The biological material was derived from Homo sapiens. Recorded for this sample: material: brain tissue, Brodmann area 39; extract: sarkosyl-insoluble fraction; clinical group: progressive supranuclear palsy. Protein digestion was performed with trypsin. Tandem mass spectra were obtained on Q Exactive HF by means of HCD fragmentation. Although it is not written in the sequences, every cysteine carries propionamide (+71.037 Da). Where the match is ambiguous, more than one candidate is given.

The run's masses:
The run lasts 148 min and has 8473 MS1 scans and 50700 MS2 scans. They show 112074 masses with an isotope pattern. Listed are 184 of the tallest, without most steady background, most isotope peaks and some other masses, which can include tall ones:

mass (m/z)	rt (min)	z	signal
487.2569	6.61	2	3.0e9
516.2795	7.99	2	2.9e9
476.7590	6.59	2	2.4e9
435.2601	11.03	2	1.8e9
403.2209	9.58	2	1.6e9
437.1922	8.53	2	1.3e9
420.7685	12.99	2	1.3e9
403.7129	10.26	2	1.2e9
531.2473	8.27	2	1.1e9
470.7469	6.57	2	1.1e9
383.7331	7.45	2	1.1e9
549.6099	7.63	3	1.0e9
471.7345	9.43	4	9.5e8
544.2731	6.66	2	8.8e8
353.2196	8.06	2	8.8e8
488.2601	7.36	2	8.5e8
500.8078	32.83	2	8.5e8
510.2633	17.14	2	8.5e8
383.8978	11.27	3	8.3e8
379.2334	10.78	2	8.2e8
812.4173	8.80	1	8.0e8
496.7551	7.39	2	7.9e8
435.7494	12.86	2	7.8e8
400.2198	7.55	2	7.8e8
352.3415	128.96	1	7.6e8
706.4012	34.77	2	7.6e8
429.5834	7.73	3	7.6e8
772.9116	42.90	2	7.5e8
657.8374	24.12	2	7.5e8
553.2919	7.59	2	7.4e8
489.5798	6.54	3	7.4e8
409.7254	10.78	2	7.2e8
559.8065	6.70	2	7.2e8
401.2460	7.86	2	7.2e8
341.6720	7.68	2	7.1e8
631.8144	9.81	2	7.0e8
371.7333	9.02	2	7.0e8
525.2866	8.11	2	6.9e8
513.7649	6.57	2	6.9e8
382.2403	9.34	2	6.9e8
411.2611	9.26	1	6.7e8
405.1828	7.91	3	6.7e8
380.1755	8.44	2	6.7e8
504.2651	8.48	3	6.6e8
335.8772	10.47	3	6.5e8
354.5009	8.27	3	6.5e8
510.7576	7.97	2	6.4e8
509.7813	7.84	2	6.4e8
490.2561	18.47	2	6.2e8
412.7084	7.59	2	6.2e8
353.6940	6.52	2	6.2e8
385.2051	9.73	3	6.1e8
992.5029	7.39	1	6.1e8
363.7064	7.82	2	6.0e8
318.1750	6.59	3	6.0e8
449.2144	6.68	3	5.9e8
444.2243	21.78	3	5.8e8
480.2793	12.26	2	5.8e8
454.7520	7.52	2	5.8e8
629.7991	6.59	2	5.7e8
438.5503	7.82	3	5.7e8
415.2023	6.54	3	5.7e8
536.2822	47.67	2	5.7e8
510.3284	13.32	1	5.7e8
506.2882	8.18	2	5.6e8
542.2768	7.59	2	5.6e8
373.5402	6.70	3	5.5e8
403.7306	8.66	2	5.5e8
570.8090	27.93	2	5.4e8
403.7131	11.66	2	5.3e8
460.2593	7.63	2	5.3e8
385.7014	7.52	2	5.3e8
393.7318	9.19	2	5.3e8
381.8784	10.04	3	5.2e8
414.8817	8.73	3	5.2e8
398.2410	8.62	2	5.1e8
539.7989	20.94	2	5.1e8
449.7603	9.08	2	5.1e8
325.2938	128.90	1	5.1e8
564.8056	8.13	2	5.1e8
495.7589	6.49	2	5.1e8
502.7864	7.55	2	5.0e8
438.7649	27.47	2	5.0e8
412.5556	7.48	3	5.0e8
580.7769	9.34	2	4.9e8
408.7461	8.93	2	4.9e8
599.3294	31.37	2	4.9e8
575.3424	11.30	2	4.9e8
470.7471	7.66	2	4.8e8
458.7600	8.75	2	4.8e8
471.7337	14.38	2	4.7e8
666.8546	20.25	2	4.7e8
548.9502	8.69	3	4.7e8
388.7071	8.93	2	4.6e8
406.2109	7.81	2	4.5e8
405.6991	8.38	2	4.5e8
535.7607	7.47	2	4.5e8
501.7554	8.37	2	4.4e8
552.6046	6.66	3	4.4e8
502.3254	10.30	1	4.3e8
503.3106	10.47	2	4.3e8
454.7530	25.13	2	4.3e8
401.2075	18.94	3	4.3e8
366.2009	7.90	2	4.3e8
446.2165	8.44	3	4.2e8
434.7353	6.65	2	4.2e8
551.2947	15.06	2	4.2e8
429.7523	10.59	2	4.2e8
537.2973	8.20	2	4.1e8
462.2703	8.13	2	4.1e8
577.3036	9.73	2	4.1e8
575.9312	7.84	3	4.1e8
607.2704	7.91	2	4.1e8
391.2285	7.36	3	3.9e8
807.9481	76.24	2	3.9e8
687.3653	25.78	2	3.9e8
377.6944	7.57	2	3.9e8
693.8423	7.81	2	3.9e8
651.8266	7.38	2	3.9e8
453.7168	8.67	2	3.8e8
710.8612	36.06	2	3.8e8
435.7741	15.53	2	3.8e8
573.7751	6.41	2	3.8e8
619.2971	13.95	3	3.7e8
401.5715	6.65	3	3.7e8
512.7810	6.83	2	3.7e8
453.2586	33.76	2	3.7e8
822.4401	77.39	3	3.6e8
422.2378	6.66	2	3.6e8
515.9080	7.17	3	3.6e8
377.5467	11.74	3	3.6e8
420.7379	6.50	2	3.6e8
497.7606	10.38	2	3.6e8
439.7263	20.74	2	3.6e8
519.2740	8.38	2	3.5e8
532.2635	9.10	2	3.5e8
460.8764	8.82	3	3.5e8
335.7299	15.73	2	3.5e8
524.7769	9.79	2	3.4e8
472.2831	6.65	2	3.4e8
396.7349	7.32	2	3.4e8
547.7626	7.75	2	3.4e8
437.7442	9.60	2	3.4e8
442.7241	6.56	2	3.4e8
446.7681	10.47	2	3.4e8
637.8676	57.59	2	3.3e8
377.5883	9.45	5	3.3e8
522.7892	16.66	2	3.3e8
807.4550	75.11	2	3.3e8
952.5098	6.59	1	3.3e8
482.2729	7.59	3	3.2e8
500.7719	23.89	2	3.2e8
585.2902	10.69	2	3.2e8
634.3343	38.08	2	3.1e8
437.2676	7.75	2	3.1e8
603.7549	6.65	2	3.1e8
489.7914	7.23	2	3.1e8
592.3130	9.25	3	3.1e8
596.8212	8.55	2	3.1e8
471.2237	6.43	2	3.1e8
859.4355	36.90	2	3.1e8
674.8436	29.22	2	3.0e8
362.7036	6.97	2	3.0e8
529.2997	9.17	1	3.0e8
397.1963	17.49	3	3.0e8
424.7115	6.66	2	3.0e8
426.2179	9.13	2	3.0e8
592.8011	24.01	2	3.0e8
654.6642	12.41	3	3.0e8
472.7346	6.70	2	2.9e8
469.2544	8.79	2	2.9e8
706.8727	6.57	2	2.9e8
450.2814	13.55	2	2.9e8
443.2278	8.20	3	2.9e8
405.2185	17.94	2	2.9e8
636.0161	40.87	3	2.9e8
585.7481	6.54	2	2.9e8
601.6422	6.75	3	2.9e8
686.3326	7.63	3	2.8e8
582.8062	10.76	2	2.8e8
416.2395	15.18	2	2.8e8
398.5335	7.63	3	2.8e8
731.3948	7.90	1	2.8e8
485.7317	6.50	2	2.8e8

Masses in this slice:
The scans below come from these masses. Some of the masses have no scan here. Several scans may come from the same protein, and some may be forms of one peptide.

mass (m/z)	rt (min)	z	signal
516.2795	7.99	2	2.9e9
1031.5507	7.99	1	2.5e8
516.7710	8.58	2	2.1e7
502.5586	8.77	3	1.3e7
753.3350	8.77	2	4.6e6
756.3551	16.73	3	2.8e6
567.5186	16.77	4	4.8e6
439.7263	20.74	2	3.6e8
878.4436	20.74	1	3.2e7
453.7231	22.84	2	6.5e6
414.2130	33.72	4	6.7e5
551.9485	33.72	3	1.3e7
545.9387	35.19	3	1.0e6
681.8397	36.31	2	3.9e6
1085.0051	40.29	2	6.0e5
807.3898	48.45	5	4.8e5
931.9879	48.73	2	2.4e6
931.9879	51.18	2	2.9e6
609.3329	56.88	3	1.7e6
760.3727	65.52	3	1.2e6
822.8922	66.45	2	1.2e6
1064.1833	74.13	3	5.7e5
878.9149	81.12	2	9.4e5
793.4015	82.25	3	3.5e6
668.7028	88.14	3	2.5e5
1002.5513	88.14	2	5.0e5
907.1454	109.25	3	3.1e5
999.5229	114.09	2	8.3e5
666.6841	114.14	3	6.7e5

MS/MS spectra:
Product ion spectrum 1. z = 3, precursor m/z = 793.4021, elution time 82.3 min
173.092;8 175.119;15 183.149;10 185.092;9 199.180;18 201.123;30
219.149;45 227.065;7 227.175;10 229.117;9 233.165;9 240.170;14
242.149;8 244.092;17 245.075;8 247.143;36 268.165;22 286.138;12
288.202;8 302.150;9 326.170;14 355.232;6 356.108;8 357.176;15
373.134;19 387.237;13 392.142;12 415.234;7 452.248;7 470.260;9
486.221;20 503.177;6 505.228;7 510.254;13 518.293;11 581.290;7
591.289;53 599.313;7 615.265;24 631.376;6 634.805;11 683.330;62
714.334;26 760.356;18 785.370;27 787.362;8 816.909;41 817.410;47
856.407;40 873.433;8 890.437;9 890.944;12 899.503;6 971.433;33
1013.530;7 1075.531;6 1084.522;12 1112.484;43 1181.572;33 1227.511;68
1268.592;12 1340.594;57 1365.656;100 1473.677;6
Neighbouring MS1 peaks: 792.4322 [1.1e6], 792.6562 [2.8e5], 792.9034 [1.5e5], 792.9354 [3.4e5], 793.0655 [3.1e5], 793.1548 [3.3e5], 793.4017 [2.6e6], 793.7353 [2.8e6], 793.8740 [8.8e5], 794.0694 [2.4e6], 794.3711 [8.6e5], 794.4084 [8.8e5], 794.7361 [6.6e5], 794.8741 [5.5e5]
Explained peaks:
175.119: y(1) +R
486.221: y(3) +CH
615.265: y(4) +E
714.334: y(5) +V
785.370: y(6) +A
856.407: y(7) +A
971.433: y(8) +D
1084.522: y(9) +L
1181.572: y(10) +P
591.289: y(10)^2
1268.592: y(11) +S
634.805: y(11)^2
1365.656: y(12) +P
683.330: y(12)^2
816.909: y(15)^2 +PGI
890.437: y(16)^2 +F
227.175: b(2) +LL
355.232: b(3) +Q
470.260: b(4) +D
1013.530: b(9)
452.248: b(4)-H2O
581.290: b(5)-H2O
199.180: a(2)
185.092: internal PS
201.123: internal LD-CO
227.065: internal DE-H2O
229.117: internal LD
242.149: internal LQ
244.092: internal QD
245.075: internal DE
268.165: internal PGI
302.150: internal FPG
326.170: internal PLD
357.176: internal LQD
373.134: internal QDE
392.142: internal DEF
415.234: internal FPGI
510.254: internal PSPLD
817.410: y(15)^2 iso1
890.944: y(16)^2 iso1
Top candidate: LLQDEFPGIPSPLDAAVECHR
Assignment confidence: 99%

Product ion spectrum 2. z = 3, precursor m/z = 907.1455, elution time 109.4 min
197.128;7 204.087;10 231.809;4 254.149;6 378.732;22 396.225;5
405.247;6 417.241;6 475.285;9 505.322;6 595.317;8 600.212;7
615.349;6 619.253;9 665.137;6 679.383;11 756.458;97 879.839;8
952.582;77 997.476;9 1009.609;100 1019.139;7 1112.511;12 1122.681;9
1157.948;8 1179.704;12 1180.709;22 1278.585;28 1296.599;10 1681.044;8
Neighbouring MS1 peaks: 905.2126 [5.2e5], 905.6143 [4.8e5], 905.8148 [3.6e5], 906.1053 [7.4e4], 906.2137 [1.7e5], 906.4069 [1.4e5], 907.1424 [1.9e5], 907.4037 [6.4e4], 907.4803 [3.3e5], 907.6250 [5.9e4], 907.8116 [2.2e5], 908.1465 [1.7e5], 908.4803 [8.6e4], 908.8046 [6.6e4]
Explained peaks:
475.285: y(5)
756.458: y(8) +PAI
378.732: y(8)^2
952.582: y(10) +PV
1009.609: y(11) +G
1122.681: y(12) +I
1179.704: y(13) +G
679.383: b(6)
997.476: b(9) +SGC
1112.511: b(10) +D
1296.599: b(12) +PS
1278.585: b(12)-H2O
197.128: internal PV
254.149: internal GPV
Top candidate: IVGYFVSGCDPSIMGIGPVPAISGALK
Assignment confidence: 90%

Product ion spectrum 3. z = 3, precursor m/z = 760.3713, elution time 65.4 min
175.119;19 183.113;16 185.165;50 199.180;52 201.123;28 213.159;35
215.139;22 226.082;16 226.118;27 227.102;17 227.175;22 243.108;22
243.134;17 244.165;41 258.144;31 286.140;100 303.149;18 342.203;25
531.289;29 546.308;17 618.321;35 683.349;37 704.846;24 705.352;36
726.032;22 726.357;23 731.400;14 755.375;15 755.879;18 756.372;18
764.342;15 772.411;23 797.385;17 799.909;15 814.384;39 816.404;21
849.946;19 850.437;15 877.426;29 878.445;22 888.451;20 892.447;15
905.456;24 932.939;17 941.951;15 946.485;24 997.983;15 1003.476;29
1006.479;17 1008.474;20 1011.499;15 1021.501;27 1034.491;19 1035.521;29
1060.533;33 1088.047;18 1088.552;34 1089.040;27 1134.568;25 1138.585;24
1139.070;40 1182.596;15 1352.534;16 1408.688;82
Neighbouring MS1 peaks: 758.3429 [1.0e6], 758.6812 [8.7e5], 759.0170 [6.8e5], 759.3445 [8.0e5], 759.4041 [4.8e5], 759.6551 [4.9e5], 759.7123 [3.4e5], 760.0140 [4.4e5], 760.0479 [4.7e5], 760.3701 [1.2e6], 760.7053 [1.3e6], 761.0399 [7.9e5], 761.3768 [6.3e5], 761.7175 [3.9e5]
Explained peaks:
244.165: y(2) +PK
546.308: y(4) +CK
888.451: y(7) +QDV
1035.521: y(8) +F
1182.596: y(9) +F
1408.688: y(11) +PE
704.846: y(11)^2
755.375: y(12)^2 +T
286.140: b(3) +DGL
258.144: a(3)
705.352: y(11)^2 iso1
755.879: y(12)^2 iso1
Top candidate: DGLLENQTPEFFQDVCKPK
Assignment confidence: 90%

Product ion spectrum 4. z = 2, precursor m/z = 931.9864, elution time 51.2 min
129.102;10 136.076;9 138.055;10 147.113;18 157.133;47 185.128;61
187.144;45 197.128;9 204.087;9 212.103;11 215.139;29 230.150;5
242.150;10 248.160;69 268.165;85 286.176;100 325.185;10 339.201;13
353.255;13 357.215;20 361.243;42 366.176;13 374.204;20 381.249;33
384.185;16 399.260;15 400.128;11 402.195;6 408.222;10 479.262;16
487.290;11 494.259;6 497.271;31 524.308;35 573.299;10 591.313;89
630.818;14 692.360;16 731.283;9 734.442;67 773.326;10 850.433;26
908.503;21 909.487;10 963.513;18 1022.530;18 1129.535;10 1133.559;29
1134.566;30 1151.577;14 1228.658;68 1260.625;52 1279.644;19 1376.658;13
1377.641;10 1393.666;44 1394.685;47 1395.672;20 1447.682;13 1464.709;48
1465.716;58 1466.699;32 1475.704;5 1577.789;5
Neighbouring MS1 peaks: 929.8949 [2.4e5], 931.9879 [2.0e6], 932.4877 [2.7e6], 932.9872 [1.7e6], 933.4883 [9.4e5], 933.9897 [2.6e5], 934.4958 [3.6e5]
Explained peaks:
147.113: y(1) +K
248.160: y(2) +T
361.243: y(3) +I
524.308: y(4) +Y
734.442: y(6) +PL
908.503: y(7) +C
1022.530: y(8) +N
1151.577: y(9) +T(fo)
1279.644: y(10) +Q
1393.666: y(11) +N
1464.709: y(12) +A
1577.789: y(13) +I
185.128: b(2) +AI
286.176: b(3) +T
399.260: b(4) +I
1129.535: b(10)
129.102: y(1)-H2O
230.150: y(2)-H2O
1133.559: y(9)-H2O
1376.658: y(11)-NH3
1447.682: y(12)-NH3
268.165: b(3)-H2O
381.249: b(4)-H2O
157.133: a(2)
187.144: internal IT-CO
197.128: internal IT-H2O
215.139: internal IT
374.204: internal PLY
487.290: internal PLYI
136.076: immonium Y
1134.566: y(9)-H2O iso1
1465.716: y(12) iso1
Top candidate: AITIANQT(fo)NCPLYITK
Assignment confidence: 90%

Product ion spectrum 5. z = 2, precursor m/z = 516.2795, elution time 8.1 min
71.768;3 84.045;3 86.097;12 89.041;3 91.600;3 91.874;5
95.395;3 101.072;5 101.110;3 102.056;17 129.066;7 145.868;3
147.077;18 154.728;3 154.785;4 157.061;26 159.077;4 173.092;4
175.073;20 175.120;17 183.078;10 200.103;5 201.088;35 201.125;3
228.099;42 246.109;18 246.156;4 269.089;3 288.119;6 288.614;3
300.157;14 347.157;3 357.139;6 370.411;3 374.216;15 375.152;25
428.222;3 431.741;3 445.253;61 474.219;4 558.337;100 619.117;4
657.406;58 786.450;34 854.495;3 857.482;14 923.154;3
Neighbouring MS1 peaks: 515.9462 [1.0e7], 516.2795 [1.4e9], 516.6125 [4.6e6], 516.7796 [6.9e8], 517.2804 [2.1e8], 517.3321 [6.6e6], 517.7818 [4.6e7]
Explained peaks:
175.120: y(1) +R
246.156: y(2) +A
374.216: y(3) +Q
445.253: y(4) +A
558.337: y(5) +I
657.406: y(6) +V
786.450: y(7) +E
857.482: y(8) +A
175.073: b(2) +SS
246.109: b(3) +A
375.152: b(4) +E
474.219: b(5) +V
428.222: y(4)-NH3
157.061: b(2)-H2O
228.099: b(3)-H2O
357.139: b(4)-H2O
147.077: a(2)
347.157: a(4)
159.077: internal SA
173.092: internal AE-CO
183.078: internal AE-H2O
200.103: internal AQ
201.088: internal AE
288.119: internal SAE
300.157: internal AEV
84.045: immonium E-H2O
86.097: immonium L/I
101.072: immonium Q
102.056: immonium E
Top candidate: SSAEVIAQAR
Assignment confidence: 99%

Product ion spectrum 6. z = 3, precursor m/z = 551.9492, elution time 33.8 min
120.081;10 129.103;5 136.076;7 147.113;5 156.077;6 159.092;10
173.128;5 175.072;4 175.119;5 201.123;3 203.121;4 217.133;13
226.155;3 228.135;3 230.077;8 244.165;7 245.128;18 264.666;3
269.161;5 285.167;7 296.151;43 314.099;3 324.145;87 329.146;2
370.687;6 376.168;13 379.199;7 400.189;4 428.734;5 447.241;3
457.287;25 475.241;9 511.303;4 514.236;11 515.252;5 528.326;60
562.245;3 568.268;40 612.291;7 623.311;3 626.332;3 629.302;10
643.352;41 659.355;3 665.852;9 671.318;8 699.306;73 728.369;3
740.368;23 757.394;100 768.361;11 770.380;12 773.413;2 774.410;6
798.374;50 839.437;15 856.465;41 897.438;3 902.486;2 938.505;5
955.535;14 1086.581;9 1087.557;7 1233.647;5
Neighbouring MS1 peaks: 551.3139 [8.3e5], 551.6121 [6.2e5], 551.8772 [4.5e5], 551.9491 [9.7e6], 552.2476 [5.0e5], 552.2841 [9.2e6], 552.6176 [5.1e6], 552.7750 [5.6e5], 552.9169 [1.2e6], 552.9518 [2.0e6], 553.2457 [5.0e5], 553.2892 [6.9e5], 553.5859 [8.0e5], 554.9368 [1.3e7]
Explained peaks:
147.113: y(1) +K
244.165: y(2) +P
457.287: y(4) +GR
528.326: y(5) +A
264.666: y(5)^2
643.352: y(6) +D
757.394: y(7) +N
379.199: y(7)^2
856.465: y(8) +V
428.734: y(8)^2
955.535: y(9) +V
1086.581: y(10) +M
1233.647: y(11) +F
665.852: y(12)^2 +P
324.145: b(2) +HW
568.268: b(4) +PF
699.306: b(5) +M
798.374: b(6) +V
897.438: b(7) +V
129.103: y(1)-H2O
226.155: y(2)-H2O
511.303: y(5)-NH3
626.332: y(6)-NH3
740.368: y(7)-NH3
370.687: y(7)-NH3^2
839.437: y(8)-NH3
938.505: y(9)-NH3
296.151: a(2)
770.380: a(6)
217.133: internal PF-CO
230.077: internal ND
245.128: internal PF
285.167: internal AGR
329.146: internal VND
376.168: internal PFM
475.241: internal PFMV
562.245: internal WPFM
120.081: immonium F
159.092: immonium W
Top candidate: HWPFMVVNDAGRPK
Assignment confidence: 99%

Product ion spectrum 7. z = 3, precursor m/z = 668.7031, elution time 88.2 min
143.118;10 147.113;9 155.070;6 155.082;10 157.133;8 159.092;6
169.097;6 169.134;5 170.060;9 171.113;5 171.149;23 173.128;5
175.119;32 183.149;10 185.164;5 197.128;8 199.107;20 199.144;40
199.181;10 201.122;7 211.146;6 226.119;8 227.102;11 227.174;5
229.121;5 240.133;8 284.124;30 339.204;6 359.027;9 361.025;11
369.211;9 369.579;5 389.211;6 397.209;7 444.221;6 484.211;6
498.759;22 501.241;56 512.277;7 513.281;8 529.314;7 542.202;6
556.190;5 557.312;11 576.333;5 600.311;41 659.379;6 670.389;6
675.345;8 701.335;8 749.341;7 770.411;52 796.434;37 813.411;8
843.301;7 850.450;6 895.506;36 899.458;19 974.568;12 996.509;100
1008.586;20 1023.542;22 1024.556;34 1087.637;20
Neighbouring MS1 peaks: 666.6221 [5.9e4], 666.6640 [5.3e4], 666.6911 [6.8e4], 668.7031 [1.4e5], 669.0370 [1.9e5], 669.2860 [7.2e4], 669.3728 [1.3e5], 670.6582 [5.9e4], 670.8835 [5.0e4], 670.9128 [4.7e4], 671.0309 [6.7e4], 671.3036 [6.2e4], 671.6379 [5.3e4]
Explained peaks:
175.119: y(1) +R
444.221: y(4) +PGD
501.241: y(5) +G
600.311: y(6) +V
770.411: y(8) +GL
899.458: y(9) +E
996.509: y(10) +P
498.759: y(10)^2
169.097: b(2) +AP
240.133: b(3) +A
339.204: b(4) +V
796.434: b(9)
895.506: b(10) +V
1008.586: b(11) +I
484.211: y(5)-NH3
1087.637: b(12)-H2O
143.118: internal AV-CO
155.082: internal GP
169.134: internal VP-CO
171.113: internal AV
183.149: internal IP-CO
197.128: internal VP
199.107: internal PE-CO
211.146: internal IP
227.102: internal PE
284.124: internal PEG
397.209: internal IPEG
557.312: internal PVGFGV
Top candidate: APAVPVGFGVIPEGLVGPGDR
Assignment confidence: 99%

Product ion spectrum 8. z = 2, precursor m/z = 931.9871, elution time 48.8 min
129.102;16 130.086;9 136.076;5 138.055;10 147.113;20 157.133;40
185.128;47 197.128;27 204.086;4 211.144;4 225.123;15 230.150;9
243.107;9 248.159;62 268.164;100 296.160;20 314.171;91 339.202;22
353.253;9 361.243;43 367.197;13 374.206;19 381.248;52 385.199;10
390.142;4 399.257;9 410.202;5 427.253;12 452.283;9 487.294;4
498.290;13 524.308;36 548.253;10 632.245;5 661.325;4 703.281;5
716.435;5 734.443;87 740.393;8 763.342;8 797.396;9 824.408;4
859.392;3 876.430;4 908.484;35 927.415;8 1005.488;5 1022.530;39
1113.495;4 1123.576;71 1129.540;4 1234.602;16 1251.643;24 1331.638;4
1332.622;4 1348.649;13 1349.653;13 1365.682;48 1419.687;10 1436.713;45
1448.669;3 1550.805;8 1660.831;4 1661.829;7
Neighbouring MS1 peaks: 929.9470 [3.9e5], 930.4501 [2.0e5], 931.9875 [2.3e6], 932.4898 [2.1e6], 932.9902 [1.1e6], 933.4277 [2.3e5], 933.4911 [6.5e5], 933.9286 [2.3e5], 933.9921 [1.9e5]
Same precursor as scan 4, but 2 min earlier. A modification may sit on another residue here, which would move the fragments between the two sites. Shared peaks include scan 4's b(10), y(1), y(2), y(3), y(4), y(6), y(7) and y(8).
Explained peaks:
147.113: y(1) +K
248.159: y(2) +T
361.243: y(3) +I
524.308: y(4) +Y
734.443: y(6) +PL
908.484: y(7) +C
1022.530: y(8) +N
1123.576: y(9) +T
1251.643: y(10) +Q
1365.682: y(11) +N
1436.713: y(12) +A
185.128: b(2) +AI
314.171: b(3) +T(fo)
427.253: b(4) +I
498.290: b(5) +A
740.393: b(7) +NQ
1129.540: b(10) +TNC
129.102: y(1)-H2O
130.086: y(1)-NH3
230.150: y(2)-H2O
716.435: y(6)-H2O
1234.602: y(10)-NH3
1348.649: y(11)-NH3
1419.687: y(12)-NH3
1660.831: y(14)-H2O
1661.829: y(14)-NH3
296.160: b(3)-H2O
824.408: b(8)-NH3
157.133: a(2)
399.257: a(4)
211.144: internal PL
243.107: internal NQ
374.206: internal PLY
390.142: internal TNC
487.294: internal PLYI
548.253: internal CPLY
136.076: immonium Y
1349.653: y(11)-NH3 iso1
Top candidate: AIT(fo)IANQTNCPLYITK
Assignment confidence: 90%

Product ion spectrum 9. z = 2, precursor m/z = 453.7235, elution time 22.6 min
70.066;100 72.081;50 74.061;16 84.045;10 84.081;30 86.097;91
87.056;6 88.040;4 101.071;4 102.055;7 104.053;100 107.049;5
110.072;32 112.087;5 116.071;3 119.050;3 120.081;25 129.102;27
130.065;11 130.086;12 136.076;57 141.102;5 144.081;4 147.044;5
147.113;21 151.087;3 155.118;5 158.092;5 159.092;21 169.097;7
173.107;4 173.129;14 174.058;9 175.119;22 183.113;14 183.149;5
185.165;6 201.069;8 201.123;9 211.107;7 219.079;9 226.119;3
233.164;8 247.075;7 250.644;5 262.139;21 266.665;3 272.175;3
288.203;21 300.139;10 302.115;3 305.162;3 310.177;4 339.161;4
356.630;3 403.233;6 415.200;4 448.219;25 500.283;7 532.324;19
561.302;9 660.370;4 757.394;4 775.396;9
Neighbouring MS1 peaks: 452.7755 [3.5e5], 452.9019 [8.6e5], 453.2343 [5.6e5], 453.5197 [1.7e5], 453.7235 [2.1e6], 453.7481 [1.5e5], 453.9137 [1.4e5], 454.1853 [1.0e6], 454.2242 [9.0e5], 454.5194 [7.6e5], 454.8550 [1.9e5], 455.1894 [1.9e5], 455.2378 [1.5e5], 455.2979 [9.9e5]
Explained peaks:
147.113: y(1) +K
262.139: y(2) +D
448.219: y(3) +W
561.302: y(4) +I
660.370: y(5) +V
775.396: y(6) +S(fo)
247.075: b(2) +MS(fo)
129.102: y(1)-H2O
130.086: y(1)-NH3
757.394: y(6)-H2O
219.079: a(2)
415.200: internal IWD
72.081: immonium V
84.081: immonium K-NH3
86.097: immonium L/I
88.040: immonium D
104.053: immonium M
159.092: immonium W
Top candidate: MS(fo)VIWDK
Assignment confidence: 75%

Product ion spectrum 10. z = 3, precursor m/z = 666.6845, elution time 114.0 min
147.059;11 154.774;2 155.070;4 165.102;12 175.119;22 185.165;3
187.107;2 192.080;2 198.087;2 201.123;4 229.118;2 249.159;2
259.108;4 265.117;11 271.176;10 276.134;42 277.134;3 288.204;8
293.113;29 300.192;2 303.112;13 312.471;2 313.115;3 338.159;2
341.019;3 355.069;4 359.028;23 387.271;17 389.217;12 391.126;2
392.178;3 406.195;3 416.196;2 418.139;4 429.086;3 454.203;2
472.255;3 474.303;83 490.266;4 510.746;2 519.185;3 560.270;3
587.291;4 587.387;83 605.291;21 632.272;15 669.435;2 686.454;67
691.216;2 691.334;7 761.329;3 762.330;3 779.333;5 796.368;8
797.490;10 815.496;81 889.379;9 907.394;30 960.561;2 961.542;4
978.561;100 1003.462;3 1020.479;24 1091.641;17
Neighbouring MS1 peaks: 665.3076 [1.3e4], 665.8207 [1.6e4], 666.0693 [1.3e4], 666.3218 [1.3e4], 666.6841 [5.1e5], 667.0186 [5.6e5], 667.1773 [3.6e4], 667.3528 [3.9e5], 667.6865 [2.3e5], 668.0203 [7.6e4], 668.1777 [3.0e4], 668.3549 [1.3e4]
Explained peaks:
175.119: y(1) +R
288.204: y(2) +I
387.271: y(3) +V
474.303: y(4) +S
587.387: y(5) +L
686.454: y(6) +V
815.496: y(7) +E
978.561: y(8) +Y
1091.641: y(9) +I
276.134: b(2) +FQ
389.217: b(3) +L
490.266: b(4) +T
605.291: b(5) +D
779.333: b(6) +C
907.394: b(7) +Q
1020.479: b(8) +I
271.176: y(2)-NH3
669.435: y(6)-NH3
797.490: y(7)-H2O
961.542: y(8)-NH3
259.108: b(2)-NH3
472.255: b(4)-H2O
761.329: b(6)-H2O
889.379: b(7)-H2O
1003.462: b(8)-NH3
187.107: internal SV
201.123: internal LS
229.118: internal EV
265.117: internal YE-CO
293.113: internal YE
300.192: internal VLS
303.112: internal CQ
391.126: internal TDC
392.178: internal YEV
406.195: internal IYE
416.196: internal CQI
418.139: internal DCQ
519.185: internal TDCQ
Top candidate: FQLTDCQIYEVLSVIR
Assignment confidence: 99%

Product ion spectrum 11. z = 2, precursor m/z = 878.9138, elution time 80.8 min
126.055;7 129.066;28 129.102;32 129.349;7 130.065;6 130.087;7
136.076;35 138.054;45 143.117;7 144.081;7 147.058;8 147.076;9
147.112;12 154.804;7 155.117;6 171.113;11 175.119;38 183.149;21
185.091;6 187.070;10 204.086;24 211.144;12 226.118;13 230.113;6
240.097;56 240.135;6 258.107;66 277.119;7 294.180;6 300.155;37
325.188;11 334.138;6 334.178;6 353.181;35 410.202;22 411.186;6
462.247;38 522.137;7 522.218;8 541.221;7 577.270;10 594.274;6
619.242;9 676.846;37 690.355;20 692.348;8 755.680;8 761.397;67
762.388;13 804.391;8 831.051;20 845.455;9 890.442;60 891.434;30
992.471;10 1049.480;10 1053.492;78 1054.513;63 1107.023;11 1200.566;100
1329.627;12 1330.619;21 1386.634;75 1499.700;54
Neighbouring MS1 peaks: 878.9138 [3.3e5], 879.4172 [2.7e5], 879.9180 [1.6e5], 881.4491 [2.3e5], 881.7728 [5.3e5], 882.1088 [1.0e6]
Explained peaks:
175.119: y(1) +R
462.247: y(3) +CL
577.270: y(4) +D
690.355: y(5) +L
761.397: y(6) +A
890.442: y(7) +E
1053.492: y(8) +Y
1200.566: y(9) +F
1329.627: y(10) +E
1386.634: y(11) +G
1499.700: y(12) +L
258.107: b(2) +EQ
240.097: b(2)-H2O
353.181: b(3)-H2O
410.202: b(4)-H2O
411.186: b(4)-NH3
230.113: a(2)
143.117: internal LG-CO
171.113: internal LG
187.070: internal GE
277.119: internal EF
300.155: internal LGE
334.138: internal GEF
136.076: immonium Y
Top candidate: EQLGEFYEALDCLR
Assignment confidence: 99%

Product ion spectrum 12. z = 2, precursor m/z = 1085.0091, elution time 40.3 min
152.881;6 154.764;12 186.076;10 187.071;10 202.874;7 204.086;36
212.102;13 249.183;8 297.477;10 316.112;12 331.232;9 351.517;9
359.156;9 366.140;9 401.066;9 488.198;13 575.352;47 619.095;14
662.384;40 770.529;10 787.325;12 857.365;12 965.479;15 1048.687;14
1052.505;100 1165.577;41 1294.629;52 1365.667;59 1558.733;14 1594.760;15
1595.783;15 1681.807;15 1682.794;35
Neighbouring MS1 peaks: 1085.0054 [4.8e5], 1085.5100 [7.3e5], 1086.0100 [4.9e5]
Explained peaks:
331.232: y(3) +LAK
575.352: y(5) +PF
662.384: y(6) +S
965.479: y(8) +CE
1052.505: y(9) +S
1165.577: y(10) +I
1294.629: y(11) +E
1365.667: y(12) +A
1594.760: y(14) +TQ
1681.807: y(15) +S
359.156: b(4)
488.198: b(5) +E
212.102: b(3)-H2O
857.365: b(9)-H2O
187.071: internal GE
316.112: internal GEE
Top candidate: ATGEESTQAEISCESPFLAK
Assignment confidence: 99%

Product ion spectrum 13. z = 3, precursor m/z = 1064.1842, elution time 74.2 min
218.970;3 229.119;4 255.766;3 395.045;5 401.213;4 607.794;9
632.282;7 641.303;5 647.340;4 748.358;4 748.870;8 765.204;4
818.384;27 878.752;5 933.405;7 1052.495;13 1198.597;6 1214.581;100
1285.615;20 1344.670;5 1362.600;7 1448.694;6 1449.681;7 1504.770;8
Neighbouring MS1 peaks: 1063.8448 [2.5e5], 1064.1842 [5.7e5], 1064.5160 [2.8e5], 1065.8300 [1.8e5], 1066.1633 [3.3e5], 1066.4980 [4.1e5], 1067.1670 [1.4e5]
Explained peaks:
401.213: y(3) +PER
632.282: y(5) +GC
818.384: y(7) +SV
933.405: y(8) +D
1214.581: y(11) +PAL
607.794: y(11)^2
1285.615: y(12) +A
1448.694: y(13) +Y
641.303: b(13)-H2O^2
748.870: b(15)-NH3^2
229.119: internal VE
Top candidate: AANDQGEAVKDVTLTVEYAPALDSVGCPER at M+1
Assignment confidence: 55%

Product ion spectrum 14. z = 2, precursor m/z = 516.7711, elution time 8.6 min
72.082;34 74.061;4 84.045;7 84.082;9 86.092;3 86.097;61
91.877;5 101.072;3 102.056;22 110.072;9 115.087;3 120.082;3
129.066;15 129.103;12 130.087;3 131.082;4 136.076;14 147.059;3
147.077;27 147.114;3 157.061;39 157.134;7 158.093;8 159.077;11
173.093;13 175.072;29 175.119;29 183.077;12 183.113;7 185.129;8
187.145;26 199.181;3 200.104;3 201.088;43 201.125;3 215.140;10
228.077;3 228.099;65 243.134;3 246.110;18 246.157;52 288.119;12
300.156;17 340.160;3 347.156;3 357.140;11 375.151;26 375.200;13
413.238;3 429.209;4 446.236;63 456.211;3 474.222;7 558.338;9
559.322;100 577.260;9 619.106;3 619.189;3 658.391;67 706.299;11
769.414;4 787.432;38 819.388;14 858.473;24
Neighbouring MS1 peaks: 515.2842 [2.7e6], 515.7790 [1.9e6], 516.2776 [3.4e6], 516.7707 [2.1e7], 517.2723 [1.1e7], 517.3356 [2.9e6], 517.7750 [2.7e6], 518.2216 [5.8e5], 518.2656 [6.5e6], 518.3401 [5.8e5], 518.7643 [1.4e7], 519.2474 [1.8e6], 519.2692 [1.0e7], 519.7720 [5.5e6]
Against scan 5, this peptide measures about 0.98 Da heavier. The peaks in common include scan 5's b(2), b(3), b(4), b(5), y(1) and y(2). Shifted by that mass: that scan's y(3) to 375.200, y(4) to 446.236, y(5) to 559.322, y(6) to 658.391, y(7) to 787.432.
Explained peaks:
175.119: y(1) +R
246.157: y(2) +A
375.200: y(3) +Q(deam)
446.236: y(4) +A
559.322: y(5) +I
658.391: y(6) +V
787.432: y(7) +E
858.473: y(8) +A
175.072: b(2) +SS
246.110: b(3) +A
375.151: b(4) +E
474.222: b(5) +V
158.093: y(1)-NH3
429.209: y(4)-NH3
157.061: b(2)-H2O
228.099: b(3)-H2O
357.140: b(4)-H2O
456.211: b(5)-H2O
147.077: a(2)
347.156: a(4)
131.082: internal SA-CO
157.134: internal IA-CO
159.077: internal SA
173.093: internal AE-CO
183.077: internal AE-H2O
185.129: internal IA
201.088: internal AE
288.119: internal SAE
300.156: internal AEV
413.238: internal AEVI
72.082: immonium V
84.045: immonium E-H2O
86.097: immonium L/I
102.056: immonium E
Top candidate: SSAEVIAQ(deam)AR
Assignment confidence: 99%

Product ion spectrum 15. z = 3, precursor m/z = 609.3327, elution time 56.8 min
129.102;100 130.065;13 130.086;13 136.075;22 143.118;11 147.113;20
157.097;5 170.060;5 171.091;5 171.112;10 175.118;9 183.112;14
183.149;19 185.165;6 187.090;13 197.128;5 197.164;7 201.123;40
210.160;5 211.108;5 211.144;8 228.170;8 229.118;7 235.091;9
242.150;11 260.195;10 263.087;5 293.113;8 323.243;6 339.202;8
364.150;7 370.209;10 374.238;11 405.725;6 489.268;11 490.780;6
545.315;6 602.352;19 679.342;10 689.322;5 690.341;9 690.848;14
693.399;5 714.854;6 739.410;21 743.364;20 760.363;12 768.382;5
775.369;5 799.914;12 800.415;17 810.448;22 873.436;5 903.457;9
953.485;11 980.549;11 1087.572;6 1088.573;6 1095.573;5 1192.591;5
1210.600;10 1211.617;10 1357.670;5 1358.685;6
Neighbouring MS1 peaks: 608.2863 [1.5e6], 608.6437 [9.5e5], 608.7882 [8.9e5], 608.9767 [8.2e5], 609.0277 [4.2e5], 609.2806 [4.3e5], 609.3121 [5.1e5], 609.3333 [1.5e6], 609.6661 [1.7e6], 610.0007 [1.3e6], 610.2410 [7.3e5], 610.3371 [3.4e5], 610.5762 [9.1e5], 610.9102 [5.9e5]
Explained peaks:
147.113: y(1) +K
260.195: y(2) +L
810.448: y(7)
405.725: y(7)^2
370.209: b(4)
129.102: y(1)-H2O
130.086: y(1)-NH3
743.364: b(7)-NH3
228.170: a(3)
136.075: immonium Y
Top candidate: IAANIYNKQSFTQSLK
Assignment confidence: 65%

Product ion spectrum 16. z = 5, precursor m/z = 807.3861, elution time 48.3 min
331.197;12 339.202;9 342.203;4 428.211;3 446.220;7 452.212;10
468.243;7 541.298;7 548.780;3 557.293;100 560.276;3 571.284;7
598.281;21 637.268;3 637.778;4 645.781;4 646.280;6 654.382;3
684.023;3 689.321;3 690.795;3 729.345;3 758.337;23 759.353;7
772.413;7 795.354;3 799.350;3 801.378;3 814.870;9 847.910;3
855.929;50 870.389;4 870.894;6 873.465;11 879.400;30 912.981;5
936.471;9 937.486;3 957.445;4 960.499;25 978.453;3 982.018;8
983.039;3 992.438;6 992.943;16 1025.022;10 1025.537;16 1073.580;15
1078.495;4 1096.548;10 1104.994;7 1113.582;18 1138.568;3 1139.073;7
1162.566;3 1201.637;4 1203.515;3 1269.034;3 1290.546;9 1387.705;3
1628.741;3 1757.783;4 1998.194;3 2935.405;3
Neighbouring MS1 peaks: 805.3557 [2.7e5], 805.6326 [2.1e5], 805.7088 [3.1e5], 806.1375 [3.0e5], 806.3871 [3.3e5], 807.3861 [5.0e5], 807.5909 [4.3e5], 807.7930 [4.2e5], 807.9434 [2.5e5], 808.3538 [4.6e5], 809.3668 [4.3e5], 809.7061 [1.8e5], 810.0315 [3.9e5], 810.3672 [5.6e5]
Explained peaks:
1113.582: y(10)
557.293: y(10)^2
855.929: y(16)^2
1025.537: y(19)^2 +PQ(deam)I
684.023: y(19)^3
1138.568: y(21)^2 +PE
1203.515: b(11)
1290.546: b(12) +S
645.781: b(12)^2
758.337: b(14)^2 +PQ
1628.741: b(15) +L
814.870: b(15)^2
1757.783: b(16) +E
879.400: b(16)^2
992.438: b(18)^2 +PE
689.321: y(6)-NH3
1096.548: y(10)-NH3
548.780: y(10)-NH3^2
870.389: b(16)-H2O^2
870.894: b(16)-NH3^2
339.202: internal PQL
468.243: internal PQLE
598.281: internal PSGQLD
1139.073: y(21)^2 iso1
Top candidate: CPEHLTDHGAASPQLEPEPQ(deam)IPSGQLDPGPRPPSYSR
Assignment confidence: 25%
Also possible: CPEHLTDHGAASPQLEPEPQIPSGQLDPGPRPPSYSR at M+1 (15%)

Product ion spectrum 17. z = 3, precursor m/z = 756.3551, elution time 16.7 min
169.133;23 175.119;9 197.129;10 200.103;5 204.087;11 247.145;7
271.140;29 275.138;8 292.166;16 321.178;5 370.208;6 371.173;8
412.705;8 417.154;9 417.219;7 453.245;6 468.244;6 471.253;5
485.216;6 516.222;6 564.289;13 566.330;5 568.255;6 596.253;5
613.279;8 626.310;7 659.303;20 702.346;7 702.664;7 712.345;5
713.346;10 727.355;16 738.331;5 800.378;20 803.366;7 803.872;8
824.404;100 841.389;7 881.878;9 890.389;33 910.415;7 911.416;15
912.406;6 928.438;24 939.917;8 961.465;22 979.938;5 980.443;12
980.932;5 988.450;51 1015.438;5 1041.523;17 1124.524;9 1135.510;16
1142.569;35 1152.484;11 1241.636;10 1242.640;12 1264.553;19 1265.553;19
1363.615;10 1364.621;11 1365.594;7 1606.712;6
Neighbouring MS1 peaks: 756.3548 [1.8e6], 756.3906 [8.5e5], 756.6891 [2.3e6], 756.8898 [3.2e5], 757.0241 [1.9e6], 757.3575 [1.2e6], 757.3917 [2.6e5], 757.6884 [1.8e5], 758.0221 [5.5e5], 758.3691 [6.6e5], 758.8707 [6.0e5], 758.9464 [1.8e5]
Explained peaks:
175.119: y(1) +R
417.219: y(3) +NQ
564.289: y(4) +F
727.355: y(5) +Y
824.404: y(6) +P
412.705: y(6)^2
961.465: y(7) +H
1135.510: y(8) +C
568.255: y(8)^2
1264.553: y(9) +E
1363.615: y(10) +V
803.366: y(12)^2 +NQ
890.389: y(13)^2 +C
939.917: y(14)^2 +V
988.450: y(15)^2 +P
659.303: y(15)^3
292.166: b(2) +YK
881.878: y(13)-NH3^2
979.938: y(15)-NH3^2
275.138: b(2)-NH3
169.133: internal PV-CO
197.129: internal PV
371.173: internal PVC
417.154: internal CNQ
485.216: internal PVCN
516.222: internal VCNQ
613.279: internal PVCNQ
712.345: internal PVCNQV
803.872: y(12)^2 iso1
980.443: y(15)-NH3^2 iso1
1265.553: y(9) iso1
1364.621: y(10) iso1
Top candidate: YKPVCNQVECHPYFNQR
Assignment confidence: 99%
Probable co-eluting peptide: AAQVTIQSSGTFSSK [z=2] - b(3) 271.140, y(3) 321.178, b(4) 370.208, y(4) 468.244, b(5) 471.253, y(6) 626.310, y(7) 713.346, y(8) 800.378, y(9) 928.438, y(10) 1041.523, y(11) 1142.569, y(12) 1241.636

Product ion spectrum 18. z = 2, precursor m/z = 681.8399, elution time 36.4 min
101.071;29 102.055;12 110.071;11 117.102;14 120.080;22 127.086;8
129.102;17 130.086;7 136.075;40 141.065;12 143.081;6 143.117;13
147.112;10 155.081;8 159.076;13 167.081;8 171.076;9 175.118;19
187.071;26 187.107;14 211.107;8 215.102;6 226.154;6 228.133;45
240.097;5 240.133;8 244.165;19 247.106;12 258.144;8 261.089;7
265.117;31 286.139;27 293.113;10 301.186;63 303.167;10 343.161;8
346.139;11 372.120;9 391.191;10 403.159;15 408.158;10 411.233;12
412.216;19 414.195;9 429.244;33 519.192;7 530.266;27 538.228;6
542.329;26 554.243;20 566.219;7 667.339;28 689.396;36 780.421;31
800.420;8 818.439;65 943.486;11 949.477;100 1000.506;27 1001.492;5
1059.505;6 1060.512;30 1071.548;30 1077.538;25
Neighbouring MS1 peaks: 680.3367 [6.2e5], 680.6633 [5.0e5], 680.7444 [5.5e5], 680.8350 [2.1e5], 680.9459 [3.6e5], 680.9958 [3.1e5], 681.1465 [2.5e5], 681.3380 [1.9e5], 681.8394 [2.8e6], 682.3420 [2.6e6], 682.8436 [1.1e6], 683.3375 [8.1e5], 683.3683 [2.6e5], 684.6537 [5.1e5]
Explained peaks:
147.112: y(1) +K
244.165: y(2) +P
301.186: y(3) +G
429.244: y(4) +Q
542.329: y(5) +I
689.396: y(6) +F
818.439: y(7) +E
949.477: y(8) +M
1077.538: y(9) +Q
187.071: b(2) +AD
286.139: b(3) +V
414.195: b(4) +Q
129.102: y(1)-H2O
130.086: y(1)-NH3
226.154: y(2)-H2O
411.233: y(4)-H2O
412.216: y(4)-NH3
800.420: y(7)-H2O
1060.512: y(9)-NH3
530.266: y(9)-H2O^2
159.076: a(2)
258.144: a(3)
127.086: internal GP-CO
155.081: internal GP
187.107: internal DV-CO
215.102: internal DV
228.133: internal VQ
261.089: internal ME
343.161: internal DVQ
408.158: internal MEF
101.071: immonium Q
102.055: immonium E
120.080: immonium F
Top candidate: ADVQMEFIQGPK
Assignment confidence: 99%

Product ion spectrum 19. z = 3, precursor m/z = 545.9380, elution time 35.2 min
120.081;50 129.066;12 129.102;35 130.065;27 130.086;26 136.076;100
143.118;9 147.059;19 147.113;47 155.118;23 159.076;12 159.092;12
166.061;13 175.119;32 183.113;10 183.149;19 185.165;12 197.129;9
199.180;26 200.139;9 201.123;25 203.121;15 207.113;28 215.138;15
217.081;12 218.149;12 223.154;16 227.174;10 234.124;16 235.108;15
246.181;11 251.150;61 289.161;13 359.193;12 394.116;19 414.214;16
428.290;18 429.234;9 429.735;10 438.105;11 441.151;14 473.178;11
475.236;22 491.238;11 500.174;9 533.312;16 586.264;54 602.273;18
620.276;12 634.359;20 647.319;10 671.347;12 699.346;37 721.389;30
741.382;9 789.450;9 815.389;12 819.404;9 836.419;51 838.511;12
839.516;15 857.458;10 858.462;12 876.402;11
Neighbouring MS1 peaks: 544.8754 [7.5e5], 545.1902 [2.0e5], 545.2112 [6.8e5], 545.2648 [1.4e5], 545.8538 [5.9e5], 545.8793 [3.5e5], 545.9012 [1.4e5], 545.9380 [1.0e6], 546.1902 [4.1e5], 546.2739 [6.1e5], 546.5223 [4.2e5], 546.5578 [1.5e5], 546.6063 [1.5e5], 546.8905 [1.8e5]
Explained peaks:
147.113: y(1) +K
246.181: y(2) +V
533.312: y(4) +CL
634.359: y(5) +T
721.389: y(6) +S
836.419: y(7) +D
251.150: b(2) +LH
414.214: b(3) +Y
586.264: b(5) +GD
699.346: b(6) +L
129.102: y(1)-H2O
130.086: y(1)-NH3
223.154: a(2)
671.347: a(6)
473.178: internal HYGD
136.076: immonium Y
Top candidate: LHYGDLTDSTCLVK
Assignment confidence: 99%

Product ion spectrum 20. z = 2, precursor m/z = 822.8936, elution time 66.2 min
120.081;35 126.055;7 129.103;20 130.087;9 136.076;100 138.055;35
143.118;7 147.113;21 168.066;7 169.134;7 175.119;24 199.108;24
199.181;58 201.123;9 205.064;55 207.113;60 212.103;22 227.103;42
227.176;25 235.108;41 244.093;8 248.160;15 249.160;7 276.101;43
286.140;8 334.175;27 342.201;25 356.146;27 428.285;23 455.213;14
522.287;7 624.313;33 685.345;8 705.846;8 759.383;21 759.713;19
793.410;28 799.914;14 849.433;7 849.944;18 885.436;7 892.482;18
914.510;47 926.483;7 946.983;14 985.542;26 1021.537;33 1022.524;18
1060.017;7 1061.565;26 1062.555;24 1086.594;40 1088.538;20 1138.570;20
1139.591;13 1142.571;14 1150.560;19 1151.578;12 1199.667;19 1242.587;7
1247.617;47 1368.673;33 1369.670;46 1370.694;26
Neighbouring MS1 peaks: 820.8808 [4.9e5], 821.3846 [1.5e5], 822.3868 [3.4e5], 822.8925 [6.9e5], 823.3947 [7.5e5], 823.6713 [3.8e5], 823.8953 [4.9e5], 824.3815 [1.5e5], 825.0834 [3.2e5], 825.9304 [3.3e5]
Explained peaks:
147.113: y(1) +K
248.160: y(2) +T
793.410: y(7)
892.482: y(8) +V
1150.560: y(10) +EE
1247.617: y(11) +P
624.313: y(11)^2
705.846: y(12)^2 +Y
235.108: b(2) +SF
129.103: y(1)-H2O
130.087: y(1)-NH3
207.113: a(2)
356.146: internal PEE
455.213: internal PEEV
120.081: immonium F
136.076: immonium Y
Top candidate: SFYPEEVS(fo)SMVLTK
Assignment confidence: 40%
Also possible: SFYPEEVSS(fo)MVLTK (40%)

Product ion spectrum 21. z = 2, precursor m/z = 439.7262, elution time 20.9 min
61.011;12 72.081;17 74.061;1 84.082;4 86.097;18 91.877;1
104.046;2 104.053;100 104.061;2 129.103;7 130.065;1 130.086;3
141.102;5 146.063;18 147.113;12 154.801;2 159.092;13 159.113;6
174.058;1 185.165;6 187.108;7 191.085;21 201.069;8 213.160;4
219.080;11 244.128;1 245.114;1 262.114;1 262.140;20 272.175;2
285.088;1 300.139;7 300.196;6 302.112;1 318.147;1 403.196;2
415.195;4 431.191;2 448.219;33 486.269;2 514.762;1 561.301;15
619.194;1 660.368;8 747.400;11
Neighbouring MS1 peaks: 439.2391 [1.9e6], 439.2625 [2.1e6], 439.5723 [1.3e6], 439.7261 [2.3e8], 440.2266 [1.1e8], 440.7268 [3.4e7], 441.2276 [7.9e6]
Explained peaks:
147.113: y(1) +K
262.140: y(2) +D
448.219: y(3) +W
561.301: y(4) +I
660.368: y(5) +V
747.400: y(6) +S
219.080: b(2) +MS
318.147: b(3) +V
129.103: y(1)-H2O
130.086: y(1)-NH3
244.128: y(2)-H2O
245.114: y(2)-NH3
431.191: y(3)-NH3
201.069: b(2)-H2O
300.139: b(3)-H2O
191.085: a(2)
159.113: internal SV-CO
185.165: internal VI-CO
187.108: internal SV
213.160: internal VI
302.112: internal WD
415.195: internal IWD
486.269: internal SVIW
72.081: immonium V
84.082: immonium K-NH3
86.097: immonium L/I
104.053: immonium M
159.092: immonium W
Top candidate: MSVIWDK
Assignment confidence: 99%

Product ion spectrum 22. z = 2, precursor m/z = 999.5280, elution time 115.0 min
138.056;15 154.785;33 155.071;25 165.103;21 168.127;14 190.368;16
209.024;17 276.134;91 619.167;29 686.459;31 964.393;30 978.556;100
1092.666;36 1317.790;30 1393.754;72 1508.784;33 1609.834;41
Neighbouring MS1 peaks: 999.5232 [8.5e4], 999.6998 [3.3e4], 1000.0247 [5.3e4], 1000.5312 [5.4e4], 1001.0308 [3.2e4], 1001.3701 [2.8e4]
The same neutral mass as scan 10, in a different charge state. Recurring here: that scan's b(2), y(6) and y(8).
Explained peaks:
686.459: y(6)
978.556: y(8) +YE
1393.754: y(11) +CQI
1508.784: y(12) +D
1609.834: y(13) +T
276.134: b(2) +FQ
Top candidate: FQLTDCQIYEVLSVIR
Assignment confidence: 90%

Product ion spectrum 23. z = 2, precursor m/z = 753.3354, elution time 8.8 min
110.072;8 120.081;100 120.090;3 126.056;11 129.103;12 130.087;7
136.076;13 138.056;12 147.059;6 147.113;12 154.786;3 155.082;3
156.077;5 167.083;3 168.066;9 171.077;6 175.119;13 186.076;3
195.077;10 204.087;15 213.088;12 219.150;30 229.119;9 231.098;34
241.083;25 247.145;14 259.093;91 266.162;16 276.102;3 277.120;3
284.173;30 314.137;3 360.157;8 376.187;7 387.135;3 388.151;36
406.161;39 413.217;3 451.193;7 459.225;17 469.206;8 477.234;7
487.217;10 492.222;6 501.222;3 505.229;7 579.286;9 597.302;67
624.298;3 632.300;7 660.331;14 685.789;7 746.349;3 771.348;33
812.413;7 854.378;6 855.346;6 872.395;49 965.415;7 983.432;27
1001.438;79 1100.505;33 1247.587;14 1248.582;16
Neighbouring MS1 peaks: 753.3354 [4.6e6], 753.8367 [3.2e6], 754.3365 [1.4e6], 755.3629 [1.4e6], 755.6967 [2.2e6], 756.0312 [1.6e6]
Explained peaks:
147.113: y(1) +K
284.173: y(2) +H
413.217: y(3) +E
597.302: y(5) +PS
771.348: y(6) +C
872.395: y(7) +T
1001.438: y(8) +E
501.222: y(8)^2
1100.505: y(9) +V
1247.587: y(10) +F
624.298: y(10)^2
259.093: b(2) +EE
406.161: b(3) +F
505.229: b(4) +V
129.103: y(1)-H2O
130.087: y(1)-NH3
266.162: y(2)-H2O
579.286: y(5)-H2O
854.378: y(7)-H2O
983.432: y(8)-H2O
492.222: y(8)-H2O^2
241.083: b(2)-H2O
388.151: b(3)-H2O
487.217: b(4)-H2O
231.098: a(2)
477.234: a(4)
219.150: internal FV-CO
229.119: internal VE
247.145: internal FV
276.102: internal TC
277.120: internal EF
314.137: internal PSE
376.187: internal EFV
451.193: internal PSEH
110.072: immonium H
120.081: immonium F
1248.582: y(10) iso1
Top candidate: EEFVETCPSEHK
Assignment confidence: 99%

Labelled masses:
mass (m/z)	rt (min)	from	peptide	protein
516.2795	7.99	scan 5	SSAEVIAQAR	DPYSL2
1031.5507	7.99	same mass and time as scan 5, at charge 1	SSAEVIAQAR	DPYSL2
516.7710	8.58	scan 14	SSAEVIAQ(deam)AR	DPYSL2
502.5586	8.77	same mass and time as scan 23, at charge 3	EEFVETCPSEHK	MAP2
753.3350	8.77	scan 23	EEFVETCPSEHK	MAP2
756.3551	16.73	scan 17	YKPVCNQVECHPYFNQR	AKR1C1 (or a close relative)
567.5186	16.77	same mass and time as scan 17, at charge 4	YKPVCNQVECHPYFNQR	AKR1C1 (or a close relative)
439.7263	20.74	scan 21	MSVIWDK	DPYSL2 (or a close relative)
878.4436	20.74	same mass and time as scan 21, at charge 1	MSVIWDK	DPYSL2 (or a close relative)
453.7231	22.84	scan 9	MS(fo)VIWDK (uncertain)	DPYSL2 (or a close relative), if the peptide is right
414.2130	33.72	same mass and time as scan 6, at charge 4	HWPFMVVNDAGRPK	HSPA8
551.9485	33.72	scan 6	HWPFMVVNDAGRPK	HSPA8
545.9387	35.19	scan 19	LHYGDLTDSTCLVK	GMDS
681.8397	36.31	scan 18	ADVQMEFIQGPK	MAP2
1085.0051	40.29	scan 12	ATGEESTQAEISCESPFLAK	MAP2
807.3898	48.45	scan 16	CPEHLTDHGAASPQLEPEPQ(deam)IPSGQLDPGPRPPSYSR (only a guess)	EMILIN3, if the peptide is right
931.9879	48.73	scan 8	AIT(fo)IANQTNCPLYITK	DPYSL2
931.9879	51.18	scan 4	AITIANQT(fo)NCPLYITK	DPYSL2
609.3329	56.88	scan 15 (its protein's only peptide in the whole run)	IAANIYNKQSFTQSLK (uncertain)	KIF13A, if the peptide is right (rests on one peptide)
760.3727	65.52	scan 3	DGLLENQTPEFFQDVCKPK	FASN
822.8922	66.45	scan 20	SFYPEEVS(fo)SMVLTK (site uncertain)	HSPA8
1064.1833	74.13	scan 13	AANDQGEAVKDVTLTVEYAPALDSVGCPER at M+1 (uncertain)	ICAM5, if the peptide is right
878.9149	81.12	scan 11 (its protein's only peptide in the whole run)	EQLGEFYEALDCLR	ORM1 (rests on one peptide)
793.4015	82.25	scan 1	LLQDEFPGIPSPLDAAVECHR	HPX
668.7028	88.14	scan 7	APAVPVGFGVIPEGLVGPGDR	EMILIN3
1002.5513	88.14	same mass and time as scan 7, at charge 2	APAVPVGFGVIPEGLVGPGDR	EMILIN3
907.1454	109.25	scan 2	IVGYFVSGCDPSIMGIGPVPAISGALK	ACAA2
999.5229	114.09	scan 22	FQLTDCQIYEVLSVIR	DPYSL2
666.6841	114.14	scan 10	FQLTDCQIYEVLSVIR	DPYSL2

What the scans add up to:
- Scans 4, 5, 8, 10, 14, 21 and 22: 4 peptides of Dihydropyrimidinase-related protein 2 (DPYSL2, Q16555). These scans cover residues 174-189, 239-254, 259-268 and 362-368 of its 572 residues. 1 of the peptides could also come from a close relative. Scan 9 may belong here too.
- Scans 6 and 20: 2 peptides of Heat shock cognate 71 kDa protein (HSPA8, P11142). These scans cover residues 89-102 and 113-126 of its 646 residues.
- Scans 12, 18 and 23: 3 peptides of Microtubule-associated protein 2 (MAP2, P11137). These scans cover residues 774-793, 1190-1201 and 1267-1278 of its 1827 residues.